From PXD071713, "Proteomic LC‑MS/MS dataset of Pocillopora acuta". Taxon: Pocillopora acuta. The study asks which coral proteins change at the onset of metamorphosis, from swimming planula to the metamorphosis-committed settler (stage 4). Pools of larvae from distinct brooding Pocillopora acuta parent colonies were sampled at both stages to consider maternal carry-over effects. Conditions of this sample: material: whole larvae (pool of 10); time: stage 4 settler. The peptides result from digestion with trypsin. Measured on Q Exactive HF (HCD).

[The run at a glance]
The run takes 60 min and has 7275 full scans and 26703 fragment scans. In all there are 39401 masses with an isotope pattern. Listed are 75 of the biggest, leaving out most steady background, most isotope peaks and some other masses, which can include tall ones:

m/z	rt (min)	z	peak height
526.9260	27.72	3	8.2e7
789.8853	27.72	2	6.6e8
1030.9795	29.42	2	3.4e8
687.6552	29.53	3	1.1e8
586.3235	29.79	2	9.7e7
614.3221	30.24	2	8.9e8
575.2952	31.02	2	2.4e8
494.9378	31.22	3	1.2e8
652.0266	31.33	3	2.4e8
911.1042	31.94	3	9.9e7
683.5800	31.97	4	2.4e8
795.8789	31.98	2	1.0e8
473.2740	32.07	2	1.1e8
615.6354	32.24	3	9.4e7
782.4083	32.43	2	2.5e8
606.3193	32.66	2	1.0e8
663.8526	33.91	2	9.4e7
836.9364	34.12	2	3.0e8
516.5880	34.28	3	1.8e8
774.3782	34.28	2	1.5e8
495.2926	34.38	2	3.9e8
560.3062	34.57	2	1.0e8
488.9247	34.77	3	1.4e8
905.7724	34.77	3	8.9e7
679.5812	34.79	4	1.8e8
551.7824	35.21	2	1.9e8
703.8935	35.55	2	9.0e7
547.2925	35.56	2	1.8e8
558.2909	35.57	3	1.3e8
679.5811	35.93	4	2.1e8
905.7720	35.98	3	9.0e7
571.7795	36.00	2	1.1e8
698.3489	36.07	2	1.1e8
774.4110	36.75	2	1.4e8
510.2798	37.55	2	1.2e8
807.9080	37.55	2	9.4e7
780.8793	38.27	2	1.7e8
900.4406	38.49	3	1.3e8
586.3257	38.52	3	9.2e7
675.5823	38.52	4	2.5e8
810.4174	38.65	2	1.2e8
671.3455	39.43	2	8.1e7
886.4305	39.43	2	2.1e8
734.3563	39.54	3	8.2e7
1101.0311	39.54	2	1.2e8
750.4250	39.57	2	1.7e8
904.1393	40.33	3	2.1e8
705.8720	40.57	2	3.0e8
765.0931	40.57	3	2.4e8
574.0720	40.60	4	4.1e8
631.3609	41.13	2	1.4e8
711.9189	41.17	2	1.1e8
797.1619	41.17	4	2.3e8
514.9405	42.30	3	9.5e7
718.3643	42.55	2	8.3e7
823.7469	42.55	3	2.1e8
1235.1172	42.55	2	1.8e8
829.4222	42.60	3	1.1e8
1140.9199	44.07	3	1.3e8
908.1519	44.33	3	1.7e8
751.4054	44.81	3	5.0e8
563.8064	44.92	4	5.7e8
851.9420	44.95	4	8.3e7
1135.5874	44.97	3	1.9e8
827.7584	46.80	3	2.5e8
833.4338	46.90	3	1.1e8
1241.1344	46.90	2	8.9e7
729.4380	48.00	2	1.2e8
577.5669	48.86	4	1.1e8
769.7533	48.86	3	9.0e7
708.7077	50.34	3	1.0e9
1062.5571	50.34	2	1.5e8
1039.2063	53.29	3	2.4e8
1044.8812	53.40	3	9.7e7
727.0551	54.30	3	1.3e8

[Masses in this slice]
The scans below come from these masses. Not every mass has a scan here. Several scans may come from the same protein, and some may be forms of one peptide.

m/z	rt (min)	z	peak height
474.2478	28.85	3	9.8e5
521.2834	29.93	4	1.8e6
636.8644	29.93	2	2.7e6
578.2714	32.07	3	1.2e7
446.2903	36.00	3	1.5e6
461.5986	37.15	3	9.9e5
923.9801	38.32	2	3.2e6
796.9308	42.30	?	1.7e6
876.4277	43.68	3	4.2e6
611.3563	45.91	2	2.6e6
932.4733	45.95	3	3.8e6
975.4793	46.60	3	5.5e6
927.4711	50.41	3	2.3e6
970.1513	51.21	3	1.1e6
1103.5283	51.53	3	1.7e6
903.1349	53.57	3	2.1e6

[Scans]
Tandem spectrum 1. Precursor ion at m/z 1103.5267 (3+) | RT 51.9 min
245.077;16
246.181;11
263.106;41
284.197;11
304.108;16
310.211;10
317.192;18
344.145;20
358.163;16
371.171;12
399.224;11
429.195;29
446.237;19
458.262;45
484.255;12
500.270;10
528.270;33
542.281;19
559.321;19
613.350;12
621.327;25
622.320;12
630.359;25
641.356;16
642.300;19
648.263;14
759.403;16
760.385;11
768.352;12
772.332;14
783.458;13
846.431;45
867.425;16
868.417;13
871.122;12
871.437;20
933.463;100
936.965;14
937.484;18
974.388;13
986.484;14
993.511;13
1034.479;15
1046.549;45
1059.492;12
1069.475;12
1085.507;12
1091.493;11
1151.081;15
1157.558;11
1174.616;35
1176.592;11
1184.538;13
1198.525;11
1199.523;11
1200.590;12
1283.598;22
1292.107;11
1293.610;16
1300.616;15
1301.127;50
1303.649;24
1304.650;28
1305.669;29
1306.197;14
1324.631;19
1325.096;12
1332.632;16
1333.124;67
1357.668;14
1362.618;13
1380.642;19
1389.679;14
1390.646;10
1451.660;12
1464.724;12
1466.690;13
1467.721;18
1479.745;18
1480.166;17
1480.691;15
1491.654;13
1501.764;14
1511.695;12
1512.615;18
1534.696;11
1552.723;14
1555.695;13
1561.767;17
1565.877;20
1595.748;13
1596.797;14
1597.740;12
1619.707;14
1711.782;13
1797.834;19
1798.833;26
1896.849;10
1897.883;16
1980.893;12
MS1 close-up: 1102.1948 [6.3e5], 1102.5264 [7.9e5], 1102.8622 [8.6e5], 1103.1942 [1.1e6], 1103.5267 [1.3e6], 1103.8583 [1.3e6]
Likeliest peptide: GVGM(ox)TADPDNPLVMEVLTASSTAYSYYPDVK via the M+1 peak
P(correct): 90%
Competing matches: nothing close
Explained peaks:
246.181  y2
458.262  y4
621.327  y5
648.263  b7
768.352  y14-NH3++
974.388  b10
1034.479  y8
1184.538  b12
1283.598  b13
1293.610  y11
1362.618  y12-H2O
1380.642  y12
1451.660  y13
1534.696  y14-H2O
1552.723  y14

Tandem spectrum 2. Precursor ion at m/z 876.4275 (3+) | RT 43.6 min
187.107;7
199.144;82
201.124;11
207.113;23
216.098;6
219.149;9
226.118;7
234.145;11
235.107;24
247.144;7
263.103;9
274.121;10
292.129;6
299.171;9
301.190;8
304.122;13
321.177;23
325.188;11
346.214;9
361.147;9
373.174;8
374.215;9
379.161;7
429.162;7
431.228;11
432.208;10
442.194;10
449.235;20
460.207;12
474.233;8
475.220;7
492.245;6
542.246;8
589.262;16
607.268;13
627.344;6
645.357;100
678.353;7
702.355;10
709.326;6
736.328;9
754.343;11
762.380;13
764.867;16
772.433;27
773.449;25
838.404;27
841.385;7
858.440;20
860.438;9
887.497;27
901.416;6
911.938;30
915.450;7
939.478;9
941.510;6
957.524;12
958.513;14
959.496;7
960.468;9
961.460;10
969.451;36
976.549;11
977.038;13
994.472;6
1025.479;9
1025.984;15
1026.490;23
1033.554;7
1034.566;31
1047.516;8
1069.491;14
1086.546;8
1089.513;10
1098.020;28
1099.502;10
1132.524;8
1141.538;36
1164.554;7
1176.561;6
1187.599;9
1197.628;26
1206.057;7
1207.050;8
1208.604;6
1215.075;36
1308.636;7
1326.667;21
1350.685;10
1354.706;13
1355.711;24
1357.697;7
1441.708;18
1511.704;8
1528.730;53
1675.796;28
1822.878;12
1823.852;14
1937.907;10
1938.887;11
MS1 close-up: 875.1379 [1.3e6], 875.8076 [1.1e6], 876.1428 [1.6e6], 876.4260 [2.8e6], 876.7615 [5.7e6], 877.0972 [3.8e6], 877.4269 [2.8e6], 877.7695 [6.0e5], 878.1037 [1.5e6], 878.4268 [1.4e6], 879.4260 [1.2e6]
Likeliest peptide: VVFSGSLDFFSDEYFNKPVQSSK
P(correct): 99%
Competing matches: nothing close
Explained peaks:
199.144  b2
201.124  int SL
207.113  int FS-CO
216.098  int QS
219.149  int VF-CO
234.145  y2
235.107  int FS
247.144  int VF
263.103  int DF
274.121  int FSG-H2O
292.129  int FSG
321.177  y3
325.188  int PVQ
346.214  b3
373.174  int GSLD
379.161  int FSGS
431.228  y4-H2O
432.208  y4-NH3
449.235  y4
627.344  y6-H2O
645.357  y6
764.867  y13++
773.449  y7
838.404  y14++
887.497  y8
911.938  y15++
969.451  y16++
1025.984  y17++
1026.490  y17++ isotope
1034.566  y9
1089.513  y19-NH3++
1098.020  y19++
1132.524  y20-H2O++
1141.538  y20++
1197.628  y10
1206.057  y21-H2O++
1215.075  y21++
1326.667  y11
1441.708  y12
1511.704  y13-NH3
1528.730  y13
1675.796  y14
1822.878  y15
1937.907  y16

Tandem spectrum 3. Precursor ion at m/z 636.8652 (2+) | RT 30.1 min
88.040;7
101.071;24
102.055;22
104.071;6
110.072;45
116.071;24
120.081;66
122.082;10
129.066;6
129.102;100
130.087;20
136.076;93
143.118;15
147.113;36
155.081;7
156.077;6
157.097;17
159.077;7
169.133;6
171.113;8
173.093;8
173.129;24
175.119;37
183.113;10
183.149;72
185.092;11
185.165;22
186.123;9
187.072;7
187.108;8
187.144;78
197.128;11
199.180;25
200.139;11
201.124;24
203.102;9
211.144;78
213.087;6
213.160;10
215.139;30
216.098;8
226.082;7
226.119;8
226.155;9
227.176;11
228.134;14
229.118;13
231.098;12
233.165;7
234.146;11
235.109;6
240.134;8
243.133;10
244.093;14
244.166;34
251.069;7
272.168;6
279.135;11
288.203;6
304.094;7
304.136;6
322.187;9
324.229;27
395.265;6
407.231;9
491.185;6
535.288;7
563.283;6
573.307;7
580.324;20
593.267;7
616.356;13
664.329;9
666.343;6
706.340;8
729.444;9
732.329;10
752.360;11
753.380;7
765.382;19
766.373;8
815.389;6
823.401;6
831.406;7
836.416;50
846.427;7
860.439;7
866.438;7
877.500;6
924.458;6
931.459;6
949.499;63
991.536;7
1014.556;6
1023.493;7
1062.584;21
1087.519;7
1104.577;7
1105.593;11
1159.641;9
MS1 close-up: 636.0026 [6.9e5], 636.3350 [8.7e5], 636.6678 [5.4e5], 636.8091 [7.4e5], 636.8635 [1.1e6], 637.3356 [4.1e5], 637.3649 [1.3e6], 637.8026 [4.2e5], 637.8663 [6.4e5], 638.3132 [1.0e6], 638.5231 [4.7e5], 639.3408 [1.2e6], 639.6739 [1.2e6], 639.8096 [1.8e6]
Likeliest peptide: IPIIATEQYPK
P(correct): 99%
Competing matches: nothing close
Explained peaks:
101.071  imm. Q
102.055  imm. E
129.102  y1-H2O
130.087  y1-NH3
136.076  imm. Y
147.113  y1
183.149  a2
211.144  b2
226.155  y2-H2O
244.166  y2
324.229  b3
395.265  int PIIA
407.231  y3
535.288  y4
580.324  y10++
664.329  y5
765.382  y6
836.416  y7
949.499  y8
1062.584  y9
1159.641  y10

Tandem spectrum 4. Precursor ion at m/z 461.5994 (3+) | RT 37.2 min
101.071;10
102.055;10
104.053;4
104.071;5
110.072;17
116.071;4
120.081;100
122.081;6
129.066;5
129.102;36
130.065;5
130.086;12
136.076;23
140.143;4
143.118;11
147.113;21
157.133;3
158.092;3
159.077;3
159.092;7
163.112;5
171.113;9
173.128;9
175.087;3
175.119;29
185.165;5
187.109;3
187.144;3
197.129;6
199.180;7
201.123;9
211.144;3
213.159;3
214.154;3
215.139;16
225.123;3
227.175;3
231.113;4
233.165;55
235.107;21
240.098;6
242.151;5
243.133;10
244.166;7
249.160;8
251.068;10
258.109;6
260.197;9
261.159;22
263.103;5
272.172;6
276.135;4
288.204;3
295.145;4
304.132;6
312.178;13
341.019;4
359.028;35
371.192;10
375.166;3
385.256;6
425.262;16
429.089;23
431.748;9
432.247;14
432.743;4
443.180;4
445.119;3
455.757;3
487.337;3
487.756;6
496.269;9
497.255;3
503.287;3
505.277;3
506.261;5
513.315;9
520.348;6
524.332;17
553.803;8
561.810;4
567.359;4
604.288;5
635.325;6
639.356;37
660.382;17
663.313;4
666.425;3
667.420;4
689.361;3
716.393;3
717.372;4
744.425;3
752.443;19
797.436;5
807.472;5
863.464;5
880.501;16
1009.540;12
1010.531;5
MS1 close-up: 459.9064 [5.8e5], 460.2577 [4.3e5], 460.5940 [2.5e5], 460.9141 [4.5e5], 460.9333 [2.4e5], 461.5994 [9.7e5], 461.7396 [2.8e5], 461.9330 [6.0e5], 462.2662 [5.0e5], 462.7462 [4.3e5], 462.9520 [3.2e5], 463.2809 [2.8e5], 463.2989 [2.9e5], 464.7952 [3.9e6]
Likeliest peptide: LFLEQIDVIHR
P(correct): 99%
Competing matches: nothing close
Explained peaks:
101.071  imm. Q
102.055  imm. E
110.072  imm. H
120.081  imm. F
158.092  y1-NH3
175.119  y1
185.165  int VI-CO
213.159  int VI
214.154  int QI-CO
215.139  int LE-CO
225.123  int LE-H2O
233.165  a2
240.098  int EQ-H2O
242.151  int QI
243.133  int LE
258.109  int EQ
261.159  b2
312.178  y2
371.192  int LEQ
425.262  y3
431.748  y7-H2O++
496.269  y8-H2O++
503.287  b4
505.277  y8++
524.332  y4
639.356  y5
744.425  b6
752.443  y6
880.501  y7
1009.540  y8

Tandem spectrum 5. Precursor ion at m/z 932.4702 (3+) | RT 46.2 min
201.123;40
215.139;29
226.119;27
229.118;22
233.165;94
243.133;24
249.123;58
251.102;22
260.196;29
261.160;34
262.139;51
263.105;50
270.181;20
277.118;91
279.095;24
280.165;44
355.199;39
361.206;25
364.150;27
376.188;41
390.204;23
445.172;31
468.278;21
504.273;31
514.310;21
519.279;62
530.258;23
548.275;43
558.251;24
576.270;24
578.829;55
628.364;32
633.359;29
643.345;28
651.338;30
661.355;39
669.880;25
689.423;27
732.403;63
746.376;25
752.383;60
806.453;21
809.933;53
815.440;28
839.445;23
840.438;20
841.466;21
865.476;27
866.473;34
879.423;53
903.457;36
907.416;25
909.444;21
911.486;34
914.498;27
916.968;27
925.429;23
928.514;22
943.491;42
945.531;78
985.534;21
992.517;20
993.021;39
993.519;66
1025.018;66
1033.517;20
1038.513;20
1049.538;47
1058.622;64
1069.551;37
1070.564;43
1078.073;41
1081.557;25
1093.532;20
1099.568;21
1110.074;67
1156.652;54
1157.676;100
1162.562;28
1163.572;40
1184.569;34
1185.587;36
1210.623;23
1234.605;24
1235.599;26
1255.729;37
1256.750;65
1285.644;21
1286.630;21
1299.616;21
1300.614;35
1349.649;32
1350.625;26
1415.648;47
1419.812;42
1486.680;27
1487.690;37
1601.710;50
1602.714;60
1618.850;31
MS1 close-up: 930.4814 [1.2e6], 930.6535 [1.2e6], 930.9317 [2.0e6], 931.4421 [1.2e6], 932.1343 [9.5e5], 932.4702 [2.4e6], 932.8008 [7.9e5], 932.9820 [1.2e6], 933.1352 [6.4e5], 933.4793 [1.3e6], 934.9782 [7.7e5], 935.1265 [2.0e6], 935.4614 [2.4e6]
Likeliest peptide: YDPSIGIYGM(ox)DFYVVLGRPGFNVAK via the M+1 peak
P(correct): 99%
Competing matches: nothing close
Explained peaks:
201.123  y2-NH3
251.102  a2
270.181  int VLG
279.095  b2
355.199  int PSIG
445.172  b4-H2O
548.275  a5
558.251  b5-H2O
576.270  b5
732.403  y7
746.376  b7
839.445  y23+++
841.466  y15++
909.444  b8
911.486  y17-CH4SO++
928.514  y9-NH3
943.491  y17++
945.531  y9
993.021  y18-CH4SO++
993.519  y18-CH4SO++ isotope
1025.018  y18++
1058.622  y10
1078.073  y20-CH4SO++
1081.557  y19++
1110.074  y20++
1157.676  y11
1256.750  y12
1419.812  y13

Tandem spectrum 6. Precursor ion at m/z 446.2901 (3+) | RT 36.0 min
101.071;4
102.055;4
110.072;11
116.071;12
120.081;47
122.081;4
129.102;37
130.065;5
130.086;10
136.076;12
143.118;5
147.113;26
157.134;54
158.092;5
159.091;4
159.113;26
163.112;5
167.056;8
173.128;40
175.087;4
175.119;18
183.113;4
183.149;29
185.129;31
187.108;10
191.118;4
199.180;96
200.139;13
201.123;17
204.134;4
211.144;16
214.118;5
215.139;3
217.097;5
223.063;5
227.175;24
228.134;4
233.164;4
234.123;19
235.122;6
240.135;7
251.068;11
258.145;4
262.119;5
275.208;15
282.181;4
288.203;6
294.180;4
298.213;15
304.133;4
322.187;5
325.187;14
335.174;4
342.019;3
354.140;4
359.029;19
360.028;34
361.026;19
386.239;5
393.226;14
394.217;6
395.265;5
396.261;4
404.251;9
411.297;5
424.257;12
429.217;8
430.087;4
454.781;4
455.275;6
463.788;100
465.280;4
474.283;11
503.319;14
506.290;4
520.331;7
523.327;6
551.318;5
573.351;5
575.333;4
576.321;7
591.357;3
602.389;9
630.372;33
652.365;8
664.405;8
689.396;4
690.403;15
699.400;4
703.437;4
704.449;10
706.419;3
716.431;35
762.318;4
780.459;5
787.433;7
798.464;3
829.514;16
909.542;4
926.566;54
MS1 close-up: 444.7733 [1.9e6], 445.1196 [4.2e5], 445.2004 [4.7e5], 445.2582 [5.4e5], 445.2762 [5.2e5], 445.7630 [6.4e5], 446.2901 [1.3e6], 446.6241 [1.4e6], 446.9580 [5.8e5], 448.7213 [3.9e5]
Likeliest peptide: LIALPLNVVEKK
P(correct): 99%
Competing matches: nothing close
Explained peaks:
102.055  imm. E
129.102  y1-H2O
130.086  y1-NH3
147.113  y1
199.180  a2
227.175  b2
275.208  y2
282.181  int ALP
298.213  b3
325.187  int PLN
386.239  y3-H2O
395.265  int IALP
404.251  y3
411.297  b4
424.257  int PLNV
454.781  y8-H2O++
455.275  y8-NH3++
463.788  y8++
503.319  y4
520.331  y9++
523.327  int PLNVV
602.389  y5
652.365  int PLNVVE
699.400  y6-NH3
716.431  y6
829.514  y7
909.542  y8-NH3
926.566  y8

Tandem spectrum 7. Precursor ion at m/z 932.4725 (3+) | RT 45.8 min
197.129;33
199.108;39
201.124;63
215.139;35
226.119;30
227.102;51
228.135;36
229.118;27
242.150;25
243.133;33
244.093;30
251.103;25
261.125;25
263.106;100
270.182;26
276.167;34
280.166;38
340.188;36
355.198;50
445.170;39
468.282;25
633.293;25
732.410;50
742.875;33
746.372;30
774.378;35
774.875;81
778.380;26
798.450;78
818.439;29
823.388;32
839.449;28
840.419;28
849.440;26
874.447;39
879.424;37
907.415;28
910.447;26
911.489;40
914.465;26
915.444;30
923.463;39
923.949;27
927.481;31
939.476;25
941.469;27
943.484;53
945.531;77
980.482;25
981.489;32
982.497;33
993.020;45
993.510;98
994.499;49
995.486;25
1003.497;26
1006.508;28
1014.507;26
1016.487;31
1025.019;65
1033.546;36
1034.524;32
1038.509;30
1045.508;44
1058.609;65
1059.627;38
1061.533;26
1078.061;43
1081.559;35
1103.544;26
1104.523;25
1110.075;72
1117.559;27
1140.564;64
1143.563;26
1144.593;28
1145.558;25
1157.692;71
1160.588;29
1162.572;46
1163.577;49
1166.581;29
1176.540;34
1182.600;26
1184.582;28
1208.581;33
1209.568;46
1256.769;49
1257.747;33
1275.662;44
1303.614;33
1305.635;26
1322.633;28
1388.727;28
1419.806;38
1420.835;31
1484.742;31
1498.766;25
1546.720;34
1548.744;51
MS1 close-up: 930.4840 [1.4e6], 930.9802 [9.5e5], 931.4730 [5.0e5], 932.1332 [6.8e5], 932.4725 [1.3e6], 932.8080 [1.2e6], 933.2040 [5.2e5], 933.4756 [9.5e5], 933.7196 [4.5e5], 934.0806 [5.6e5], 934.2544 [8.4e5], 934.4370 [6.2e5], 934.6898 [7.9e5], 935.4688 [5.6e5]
Likeliest peptide: YDPSIGIYGM(ox)DFYVVLGRPGFNVAK via the M+1 peak
P(correct): 90%
Competing matches: nothing close
Explained peaks:
201.124  y2-NH3
251.103  a2
270.182  int VLG
355.198  int PSIG
445.170  b4-H2O
468.282  int PSIGI
633.293  b6
732.410  y7
746.372  b7
911.489  y17-CH4SO++
943.484  y17++
945.531  y9
993.020  y18-CH4SO++
1016.487  y18-NH3++
1025.019  y18++
1058.609  y10
1081.559  y19++
1110.075  y20++
1157.692  y11
1256.769  y12
1419.806  y13

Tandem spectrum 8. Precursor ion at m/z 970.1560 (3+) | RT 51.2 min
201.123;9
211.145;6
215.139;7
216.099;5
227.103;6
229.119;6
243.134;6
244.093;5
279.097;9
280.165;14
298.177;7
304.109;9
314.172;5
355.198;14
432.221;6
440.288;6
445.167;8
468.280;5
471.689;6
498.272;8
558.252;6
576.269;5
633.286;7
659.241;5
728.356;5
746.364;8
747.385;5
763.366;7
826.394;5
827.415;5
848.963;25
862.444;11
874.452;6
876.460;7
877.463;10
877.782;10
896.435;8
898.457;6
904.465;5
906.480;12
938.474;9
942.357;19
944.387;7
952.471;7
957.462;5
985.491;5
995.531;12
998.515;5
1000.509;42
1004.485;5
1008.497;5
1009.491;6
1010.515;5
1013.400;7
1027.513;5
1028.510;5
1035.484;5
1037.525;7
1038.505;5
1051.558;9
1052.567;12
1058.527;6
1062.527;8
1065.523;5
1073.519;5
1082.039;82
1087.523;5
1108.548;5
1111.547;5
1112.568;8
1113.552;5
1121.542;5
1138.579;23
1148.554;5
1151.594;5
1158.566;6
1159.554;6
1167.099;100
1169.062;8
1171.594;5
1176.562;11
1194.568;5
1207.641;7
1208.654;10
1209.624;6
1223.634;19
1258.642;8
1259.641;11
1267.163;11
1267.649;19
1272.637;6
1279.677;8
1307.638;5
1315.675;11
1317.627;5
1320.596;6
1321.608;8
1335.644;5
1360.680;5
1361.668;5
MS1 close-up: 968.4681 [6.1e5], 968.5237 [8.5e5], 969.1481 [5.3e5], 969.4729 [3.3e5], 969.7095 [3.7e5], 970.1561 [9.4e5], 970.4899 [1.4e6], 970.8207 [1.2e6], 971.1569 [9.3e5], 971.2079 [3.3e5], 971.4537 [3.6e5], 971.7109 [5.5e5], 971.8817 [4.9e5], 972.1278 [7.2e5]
Likeliest peptide: YDPSIGIYGMDFYVVLGRPGFSVAER
P(correct): 90%
Competing matches: nothing close
Explained peaks:
201.123  int SI
279.097  b2
280.165  int PSI-H2O
298.177  int PSI
355.198  int PSIG
445.167  b4-H2O
468.280  int PSIGI
558.252  b5-H2O
576.269  b5
633.286  b6
728.356  b7-H2O
746.364  b7
747.385  y7-H2O
848.963  y15++
862.444  y8
906.480  y16++
1000.509  y18++
1058.527  y10-NH3
1073.519  y19-NH3++
1082.039  y19++
1138.579  y20++
1158.566  y21-NH3++
1167.099  y21++
1223.634  y22++
1267.163  y23++
1315.675  y24++

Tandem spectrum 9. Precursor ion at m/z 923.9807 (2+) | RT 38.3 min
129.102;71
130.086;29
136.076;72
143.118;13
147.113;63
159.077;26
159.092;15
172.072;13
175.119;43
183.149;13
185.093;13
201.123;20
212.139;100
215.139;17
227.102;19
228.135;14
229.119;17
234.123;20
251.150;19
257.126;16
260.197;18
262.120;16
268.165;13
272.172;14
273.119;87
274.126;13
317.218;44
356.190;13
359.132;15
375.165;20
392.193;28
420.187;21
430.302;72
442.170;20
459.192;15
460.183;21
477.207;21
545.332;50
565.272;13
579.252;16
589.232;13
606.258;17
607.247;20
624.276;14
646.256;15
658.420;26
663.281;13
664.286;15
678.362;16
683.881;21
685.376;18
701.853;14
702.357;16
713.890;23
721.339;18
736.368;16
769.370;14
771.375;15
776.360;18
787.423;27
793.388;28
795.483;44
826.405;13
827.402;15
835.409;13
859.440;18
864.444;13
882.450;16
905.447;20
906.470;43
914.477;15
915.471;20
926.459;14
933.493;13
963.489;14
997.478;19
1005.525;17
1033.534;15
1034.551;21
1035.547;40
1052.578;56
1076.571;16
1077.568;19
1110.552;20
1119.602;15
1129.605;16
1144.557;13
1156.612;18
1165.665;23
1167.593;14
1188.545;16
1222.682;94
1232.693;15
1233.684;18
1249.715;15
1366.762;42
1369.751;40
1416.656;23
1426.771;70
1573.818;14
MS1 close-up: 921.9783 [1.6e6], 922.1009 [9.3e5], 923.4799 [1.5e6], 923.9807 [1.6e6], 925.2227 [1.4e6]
Likeliest peptide: TGNFGFGIQEHIDLGIK via the M+1 peak
P(correct): 99%
Competing matches: nothing close
Explained peaks:
129.102  y1-H2O
130.086  y1-NH3
147.113  y1
159.077  b2
172.072  int GN
201.123  int ID-CO
229.119  int ID
234.123  int NF-CO
251.150  int HI
260.197  y2
262.120  int NF
273.119  b3
317.218  y3
392.193  a4
420.187  b4
430.302  y4
460.183  b5-NH3
477.207  b5
545.332  y5
607.247  b6-NH3
624.276  b6
658.420  y6
663.281  b7-H2O
664.286  b7-H2O isotope
685.376  y12++
713.890  y13++
787.423  y14++
795.483  y7
864.444  y16-NH3++
914.477  precursor-H2O++
1034.551  y9-H2O
1035.547  y9-NH3
1052.578  y9
1165.665  y10
1188.545  b11
1222.682  y11
1369.751  y12
1416.656  b13
1426.771  y13

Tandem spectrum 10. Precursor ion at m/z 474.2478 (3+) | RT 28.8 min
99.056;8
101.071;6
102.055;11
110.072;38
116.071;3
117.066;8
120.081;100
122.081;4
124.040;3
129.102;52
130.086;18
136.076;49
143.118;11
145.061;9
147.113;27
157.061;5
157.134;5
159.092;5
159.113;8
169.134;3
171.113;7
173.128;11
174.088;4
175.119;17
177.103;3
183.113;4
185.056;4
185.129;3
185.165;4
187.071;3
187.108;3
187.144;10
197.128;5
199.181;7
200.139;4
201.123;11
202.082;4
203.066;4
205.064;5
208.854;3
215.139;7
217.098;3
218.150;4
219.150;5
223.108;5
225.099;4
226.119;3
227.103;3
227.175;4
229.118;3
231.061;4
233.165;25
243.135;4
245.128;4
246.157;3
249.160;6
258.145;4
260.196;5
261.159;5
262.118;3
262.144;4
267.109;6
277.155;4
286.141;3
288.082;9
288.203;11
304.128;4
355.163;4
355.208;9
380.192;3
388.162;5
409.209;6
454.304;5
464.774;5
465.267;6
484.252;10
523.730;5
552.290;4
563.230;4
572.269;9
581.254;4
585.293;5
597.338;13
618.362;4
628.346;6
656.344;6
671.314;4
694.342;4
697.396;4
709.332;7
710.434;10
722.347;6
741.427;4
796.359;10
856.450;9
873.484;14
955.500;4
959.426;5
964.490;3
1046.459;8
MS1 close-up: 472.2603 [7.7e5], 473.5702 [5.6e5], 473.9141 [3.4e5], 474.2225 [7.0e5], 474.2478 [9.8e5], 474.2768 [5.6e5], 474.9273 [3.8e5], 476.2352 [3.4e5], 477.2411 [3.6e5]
Likeliest peptide: LGM(ox)FVDISHVSAK via the M+1 peak
P(correct): 70%
Competing matches: nothing close
Explained peaks:
110.072  imm. H
120.081  imm. F
129.102  y1-H2O
130.086  y1-NH3
143.118  a2
147.113  y1
171.113  b2
200.139  y2-H2O
201.123  y2-NH3
218.150  y2
258.145  int VSA
628.346  y6
741.427  y7
856.450  y8

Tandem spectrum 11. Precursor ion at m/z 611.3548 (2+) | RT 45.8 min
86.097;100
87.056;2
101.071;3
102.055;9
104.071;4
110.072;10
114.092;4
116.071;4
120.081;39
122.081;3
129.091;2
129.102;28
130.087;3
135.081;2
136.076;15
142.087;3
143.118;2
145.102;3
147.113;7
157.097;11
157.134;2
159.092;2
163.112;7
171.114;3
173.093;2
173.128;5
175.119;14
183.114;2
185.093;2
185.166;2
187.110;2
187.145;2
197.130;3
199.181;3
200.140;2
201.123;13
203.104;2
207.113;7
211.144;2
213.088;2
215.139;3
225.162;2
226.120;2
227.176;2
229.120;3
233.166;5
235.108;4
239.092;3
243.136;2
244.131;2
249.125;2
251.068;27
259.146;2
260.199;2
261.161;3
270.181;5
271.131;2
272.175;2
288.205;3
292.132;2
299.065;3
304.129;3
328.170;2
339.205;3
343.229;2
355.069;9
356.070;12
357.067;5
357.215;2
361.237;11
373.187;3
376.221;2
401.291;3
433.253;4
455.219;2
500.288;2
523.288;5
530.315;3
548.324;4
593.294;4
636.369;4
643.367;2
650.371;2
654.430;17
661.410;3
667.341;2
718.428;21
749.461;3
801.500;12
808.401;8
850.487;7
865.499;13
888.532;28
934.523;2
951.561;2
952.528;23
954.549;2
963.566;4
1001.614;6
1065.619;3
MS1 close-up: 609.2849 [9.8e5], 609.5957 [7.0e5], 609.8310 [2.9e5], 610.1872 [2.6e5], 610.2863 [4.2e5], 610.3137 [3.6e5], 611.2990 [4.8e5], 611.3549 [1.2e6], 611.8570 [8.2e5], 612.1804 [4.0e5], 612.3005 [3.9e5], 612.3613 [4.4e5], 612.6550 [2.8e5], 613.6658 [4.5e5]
Likeliest peptide: GVISFGLM(ox)ILR
P(correct): 99%
Competing matches: nothing close
Explained peaks:
86.097  imm. L/I
120.081  imm. F
129.102  a2
143.118  int GL-CO
157.097  b2
171.114  int GL
173.128  int IS-CO
175.119  y1
183.114  int IS-H2O
199.181  int IL-CO
201.123  int IS
207.113  int SF-CO
227.176  int IL
235.108  int SF
270.181  b3
288.205  y2
292.132  int SFG
339.205  b4-H2O
357.215  b4
401.291  y3
433.253  y7++
530.315  y4-H2O
548.324  y4
654.430  y6-CH4SO
661.410  y5
718.428  y6
801.500  y7-CH4SO
865.499  y7
888.532  y8-CH4SO
934.523  b9
952.528  y8
1001.614  y9-CH4SO
1065.619  y9

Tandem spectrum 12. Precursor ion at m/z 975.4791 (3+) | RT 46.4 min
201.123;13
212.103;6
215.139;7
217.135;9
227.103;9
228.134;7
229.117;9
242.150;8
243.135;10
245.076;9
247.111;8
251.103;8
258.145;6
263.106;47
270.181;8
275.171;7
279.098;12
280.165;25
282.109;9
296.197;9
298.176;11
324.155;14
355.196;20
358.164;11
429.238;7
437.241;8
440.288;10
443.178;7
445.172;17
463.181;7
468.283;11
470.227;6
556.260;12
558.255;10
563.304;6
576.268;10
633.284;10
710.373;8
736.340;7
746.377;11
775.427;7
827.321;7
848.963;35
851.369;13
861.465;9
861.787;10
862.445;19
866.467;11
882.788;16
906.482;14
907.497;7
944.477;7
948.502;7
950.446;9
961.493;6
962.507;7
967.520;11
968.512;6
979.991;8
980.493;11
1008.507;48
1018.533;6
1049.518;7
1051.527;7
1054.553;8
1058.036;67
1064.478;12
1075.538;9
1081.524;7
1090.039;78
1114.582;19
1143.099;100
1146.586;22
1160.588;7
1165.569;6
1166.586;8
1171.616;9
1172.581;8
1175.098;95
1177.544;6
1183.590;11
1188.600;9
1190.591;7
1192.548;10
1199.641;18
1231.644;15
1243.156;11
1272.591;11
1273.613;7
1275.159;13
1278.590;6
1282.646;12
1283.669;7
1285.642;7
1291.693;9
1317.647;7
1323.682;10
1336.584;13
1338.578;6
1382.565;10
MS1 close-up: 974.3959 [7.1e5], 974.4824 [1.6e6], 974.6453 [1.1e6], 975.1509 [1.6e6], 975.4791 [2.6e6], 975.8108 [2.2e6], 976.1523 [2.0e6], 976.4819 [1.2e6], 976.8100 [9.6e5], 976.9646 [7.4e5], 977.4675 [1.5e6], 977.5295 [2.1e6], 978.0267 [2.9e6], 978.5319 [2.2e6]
Against scan 8, this peptide measures about 15.97 Da heavier. Shared peaks include scan 8's b2, b5, b6, b7, y8, y15++ and y16++. Moved by the same mass, divided by the ion's charge: scan 8's y18++ to 1008.507, y19++ to 1090.039, y20++ to 1146.586, y21++ to 1175.098, y22++ to 1231.644.
Likeliest peptide: YDPSIGIYGM(ox)DFYVVLGRPGFSVAER
P(correct): 99%
Competing matches: nothing close
Explained peaks:
251.103  a2
258.145  int SIG
270.181  int VLG
279.098  b2
280.165  int PSI-H2O
298.176  int PSI
355.196  int PSIG
445.172  b4-H2O
463.181  b4
468.283  int PSIGI
558.255  b5-H2O
576.268  b5
633.284  b6
746.377  b7
775.427  y14++
848.963  y15++
862.445  y8
882.788  y24+++
906.482  y16++
979.991  y17++
980.493  y17++ isotope
1008.507  y18++
1018.533  y9
1058.036  y19-CH4SO++
1081.524  y19-NH3++
1090.039  y19++
1114.582  y20-CH4SO++
1143.099  y21-CH4SO++
1146.586  y20++
1166.586  y21-NH3++
1171.616  y11-NH3
1175.098  y21++
1199.641  y22-CH4SO++
1231.644  y22++
1243.156  y23-CH4SO++
1275.159  y23++
1323.682  y24++

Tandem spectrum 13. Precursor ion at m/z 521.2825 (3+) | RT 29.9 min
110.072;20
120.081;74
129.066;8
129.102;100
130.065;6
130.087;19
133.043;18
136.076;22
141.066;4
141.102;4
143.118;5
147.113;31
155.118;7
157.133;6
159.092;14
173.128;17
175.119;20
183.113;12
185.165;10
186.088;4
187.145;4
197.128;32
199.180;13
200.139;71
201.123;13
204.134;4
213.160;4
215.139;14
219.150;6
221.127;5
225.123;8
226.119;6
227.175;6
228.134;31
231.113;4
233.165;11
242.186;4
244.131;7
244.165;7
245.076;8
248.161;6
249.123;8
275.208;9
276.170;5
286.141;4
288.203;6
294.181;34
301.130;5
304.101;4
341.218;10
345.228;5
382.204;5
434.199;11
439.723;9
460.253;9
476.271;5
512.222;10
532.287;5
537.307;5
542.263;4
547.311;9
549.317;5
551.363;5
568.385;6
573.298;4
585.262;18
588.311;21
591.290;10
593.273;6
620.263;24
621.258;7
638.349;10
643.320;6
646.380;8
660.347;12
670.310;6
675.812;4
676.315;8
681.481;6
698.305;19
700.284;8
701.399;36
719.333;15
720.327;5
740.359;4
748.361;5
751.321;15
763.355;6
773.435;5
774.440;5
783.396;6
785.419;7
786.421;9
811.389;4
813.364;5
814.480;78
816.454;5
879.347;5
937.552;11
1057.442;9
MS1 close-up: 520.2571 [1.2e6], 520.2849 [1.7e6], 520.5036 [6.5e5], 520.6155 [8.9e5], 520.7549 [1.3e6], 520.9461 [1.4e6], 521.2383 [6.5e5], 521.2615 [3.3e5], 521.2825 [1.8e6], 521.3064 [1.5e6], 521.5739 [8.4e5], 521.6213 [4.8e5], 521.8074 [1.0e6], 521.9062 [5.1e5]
Likeliest peptide: KLVLNIC(cam)VGESGDR via the M+2 peak
P(correct): 90%
Competing matches: nothing close
Explained peaks:
133.043  imm. C(cam)
175.119  y1
242.186  b2
434.199  y4
568.385  b5
620.263  y6
719.333  y7

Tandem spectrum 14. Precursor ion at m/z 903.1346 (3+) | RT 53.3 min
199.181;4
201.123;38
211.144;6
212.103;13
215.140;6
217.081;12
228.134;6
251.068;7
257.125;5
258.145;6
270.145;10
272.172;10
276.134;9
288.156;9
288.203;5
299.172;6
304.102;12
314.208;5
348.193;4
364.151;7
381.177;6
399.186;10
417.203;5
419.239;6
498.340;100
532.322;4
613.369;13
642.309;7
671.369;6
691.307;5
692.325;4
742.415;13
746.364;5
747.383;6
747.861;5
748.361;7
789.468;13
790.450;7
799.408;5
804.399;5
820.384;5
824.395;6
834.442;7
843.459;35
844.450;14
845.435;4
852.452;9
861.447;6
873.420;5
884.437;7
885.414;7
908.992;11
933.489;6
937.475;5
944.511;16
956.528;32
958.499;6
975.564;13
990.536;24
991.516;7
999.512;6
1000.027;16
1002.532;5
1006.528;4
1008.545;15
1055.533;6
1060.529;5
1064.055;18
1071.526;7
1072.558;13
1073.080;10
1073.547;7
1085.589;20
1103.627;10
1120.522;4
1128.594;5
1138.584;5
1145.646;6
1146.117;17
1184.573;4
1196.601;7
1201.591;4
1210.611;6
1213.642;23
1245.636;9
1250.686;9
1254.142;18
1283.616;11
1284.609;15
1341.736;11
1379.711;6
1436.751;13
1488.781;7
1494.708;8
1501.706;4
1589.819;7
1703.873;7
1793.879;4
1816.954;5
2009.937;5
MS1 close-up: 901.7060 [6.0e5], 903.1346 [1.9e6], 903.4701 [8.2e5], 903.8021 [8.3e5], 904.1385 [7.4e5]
Likeliest peptide: SLSEFQQALNTFKQELTEDPIIR
P(correct): 99%
Competing matches: nothing close
Explained peaks:
201.123  b2
211.144  int PI
215.140  int LT
217.081  int SE
228.134  int LN
257.125  int QQ
270.145  b3-H2O
276.134  int FQ
288.156  b3
288.203  y2
299.172  int ALN
364.151  int SEF
399.186  b4-H2O
417.203  b4
498.340  y4
613.369  y5
671.369  y11++
692.325  b6
742.415  y6
820.384  b7
843.459  y7
852.452  y14++
873.420  b8-H2O
908.992  y15++
944.511  y16++
956.528  y8
1000.027  y17-NH3++
1008.545  y17++
1064.055  y18-NH3++
1072.558  y18++
1085.589  y9
1146.117  y19++
1196.601  y10-NH3
1201.591  b11-H2O
1210.611  b21++
1213.642  y10
1245.636  y21-NH3++
1254.142  y21++
1341.736  y11
1488.781  y12
1703.873  y14
1816.954  y15
Probable second peptide in the scan: TVLLSIQALLSAPNPDDPLANDVAEK, charge 3, m/z 902.15; its peaks: b3 314.208, y7 746.364, y10 1071.526, y12 1283.616, y14 1494.708

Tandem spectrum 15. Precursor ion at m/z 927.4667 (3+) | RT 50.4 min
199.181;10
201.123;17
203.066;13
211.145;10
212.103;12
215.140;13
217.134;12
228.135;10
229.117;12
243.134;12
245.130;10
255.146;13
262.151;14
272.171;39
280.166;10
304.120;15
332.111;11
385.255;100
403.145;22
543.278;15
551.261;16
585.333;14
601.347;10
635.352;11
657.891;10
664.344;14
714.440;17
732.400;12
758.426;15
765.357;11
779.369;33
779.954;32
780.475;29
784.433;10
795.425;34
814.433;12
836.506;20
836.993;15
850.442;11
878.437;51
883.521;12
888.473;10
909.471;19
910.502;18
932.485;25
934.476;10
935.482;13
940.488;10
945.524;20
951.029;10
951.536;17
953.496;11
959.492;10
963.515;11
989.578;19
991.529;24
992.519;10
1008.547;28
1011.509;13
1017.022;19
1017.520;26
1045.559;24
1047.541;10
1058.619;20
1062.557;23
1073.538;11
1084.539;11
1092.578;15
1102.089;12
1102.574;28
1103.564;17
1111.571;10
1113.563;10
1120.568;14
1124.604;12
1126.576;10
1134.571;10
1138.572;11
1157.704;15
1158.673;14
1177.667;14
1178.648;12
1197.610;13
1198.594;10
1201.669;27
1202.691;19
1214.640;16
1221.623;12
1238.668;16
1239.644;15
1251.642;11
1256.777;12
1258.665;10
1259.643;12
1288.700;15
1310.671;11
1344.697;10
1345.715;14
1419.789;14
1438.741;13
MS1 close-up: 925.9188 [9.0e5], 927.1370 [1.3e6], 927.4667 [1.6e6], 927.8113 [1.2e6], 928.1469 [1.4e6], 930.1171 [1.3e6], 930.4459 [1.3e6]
Likeliest peptide: YDPSIGIYGMDFYVVLGRPGFNVAK via the M+2 peak
P(correct): 85%
Competing matches: nothing close
Explained peaks:
201.123  y2-NH3
635.352  y6
732.400  y7
935.482  y17++
945.524  y9
1017.022  y18++
1017.520  y18++ isotope
1058.619  y10
1102.089  y20++
1419.789  y13

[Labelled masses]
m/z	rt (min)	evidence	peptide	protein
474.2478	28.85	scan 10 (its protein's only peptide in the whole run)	LGM(ox)FVDISHVSAK via the M+1 peak (uncertain)	Dipeptidase (A0A3M6TMJ7), if the peptide is right (rests on one peptide)
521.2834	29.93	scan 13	KLVLNIC(cam)VGESGDR via the M+2 peak	60S ribosomal protein L11 (A0A3M6U2Z8)
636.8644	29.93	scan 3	IPIIATEQYPK	Isochorismatase-like domain-containing protein (A0A3M6V263)
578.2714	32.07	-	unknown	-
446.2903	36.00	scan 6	LIALPLNVVEKK	PCI domain-containing protein (A0AAU9XRE9)
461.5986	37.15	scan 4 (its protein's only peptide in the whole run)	LFLEQIDVIHR	Dipeptidase (A0A3M6TMJ7) (rests on one peptide)
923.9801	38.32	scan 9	TGNFGFGIQEHIDLGIK via the M+1 peak	60S ribosomal protein L11 (A0A3M6U2Z8)
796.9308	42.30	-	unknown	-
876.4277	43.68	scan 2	VVFSGSLDFFSDEYFNKPVQSSK	Dolichyl-diphosphooligosaccharide--protein glycosyltransferase 48 kDa subunit (A0A3M6V0L3)
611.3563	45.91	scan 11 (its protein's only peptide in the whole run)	GVISFGLM(ox)ILR	Phospholipase A2-like central domain-containing protein (A0AAU9XDZ1) (rests on one peptide)
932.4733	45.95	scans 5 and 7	YDPSIGIYGM(ox)DFYVVLGRPGFNVAK via the M+1 peak	60S ribosomal protein L11 (A0A3M6U2Z8)
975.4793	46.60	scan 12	YDPSIGIYGM(ox)DFYVVLGRPGFSVAER	a variant or close relative of 60S ribosomal protein L11 (A0A3M6U2Z8)
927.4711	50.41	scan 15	YDPSIGIYGMDFYVVLGRPGFNVAK via the M+2 peak	60S ribosomal protein L11 (A0A3M6U2Z8)
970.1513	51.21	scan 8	YDPSIGIYGMDFYVVLGRPGFSVAER	a variant or close relative of 60S ribosomal protein L11 (A0A3M6U2Z8)
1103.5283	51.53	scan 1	GVGM(ox)TADPDNPLVMEVLTASSTAYSYYPDVK via the M+1 peak	Dolichyl-diphosphooligosaccharide--protein glycosyltransferase 48 kDa subunit (A0A3M6V0L3)
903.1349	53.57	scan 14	SLSEFQQALNTFKQELTEDPIIR	PCI domain-containing protein (A0AAU9XRE9)

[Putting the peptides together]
- Scans 1 and 2: 2 peptides of Dolichyl-diphosphooligosaccharide--protein glycosyltransferase 48 kDa subunit (pdam_00011888, A0A3M6V0L3, Pocillopora damicornis). These scans cover residues 214-244 and 270-292 of its 474 residues.
- Scans 5, 7, 8, 9, 12, 13 and 15: 4 peptides of 60S ribosomal protein L11 (pdam_00002676, A0A3M6U2Z8, Pocillopora damicornis) or of its close relatives.
- Scans 6 and 14: 2 peptides of PCI domain-containing protein (PMEA_00027667, A0AAU9XRE9, Pocillopora meandrina). These scans cover residues 295-317 and 350-361 of its 419 residues.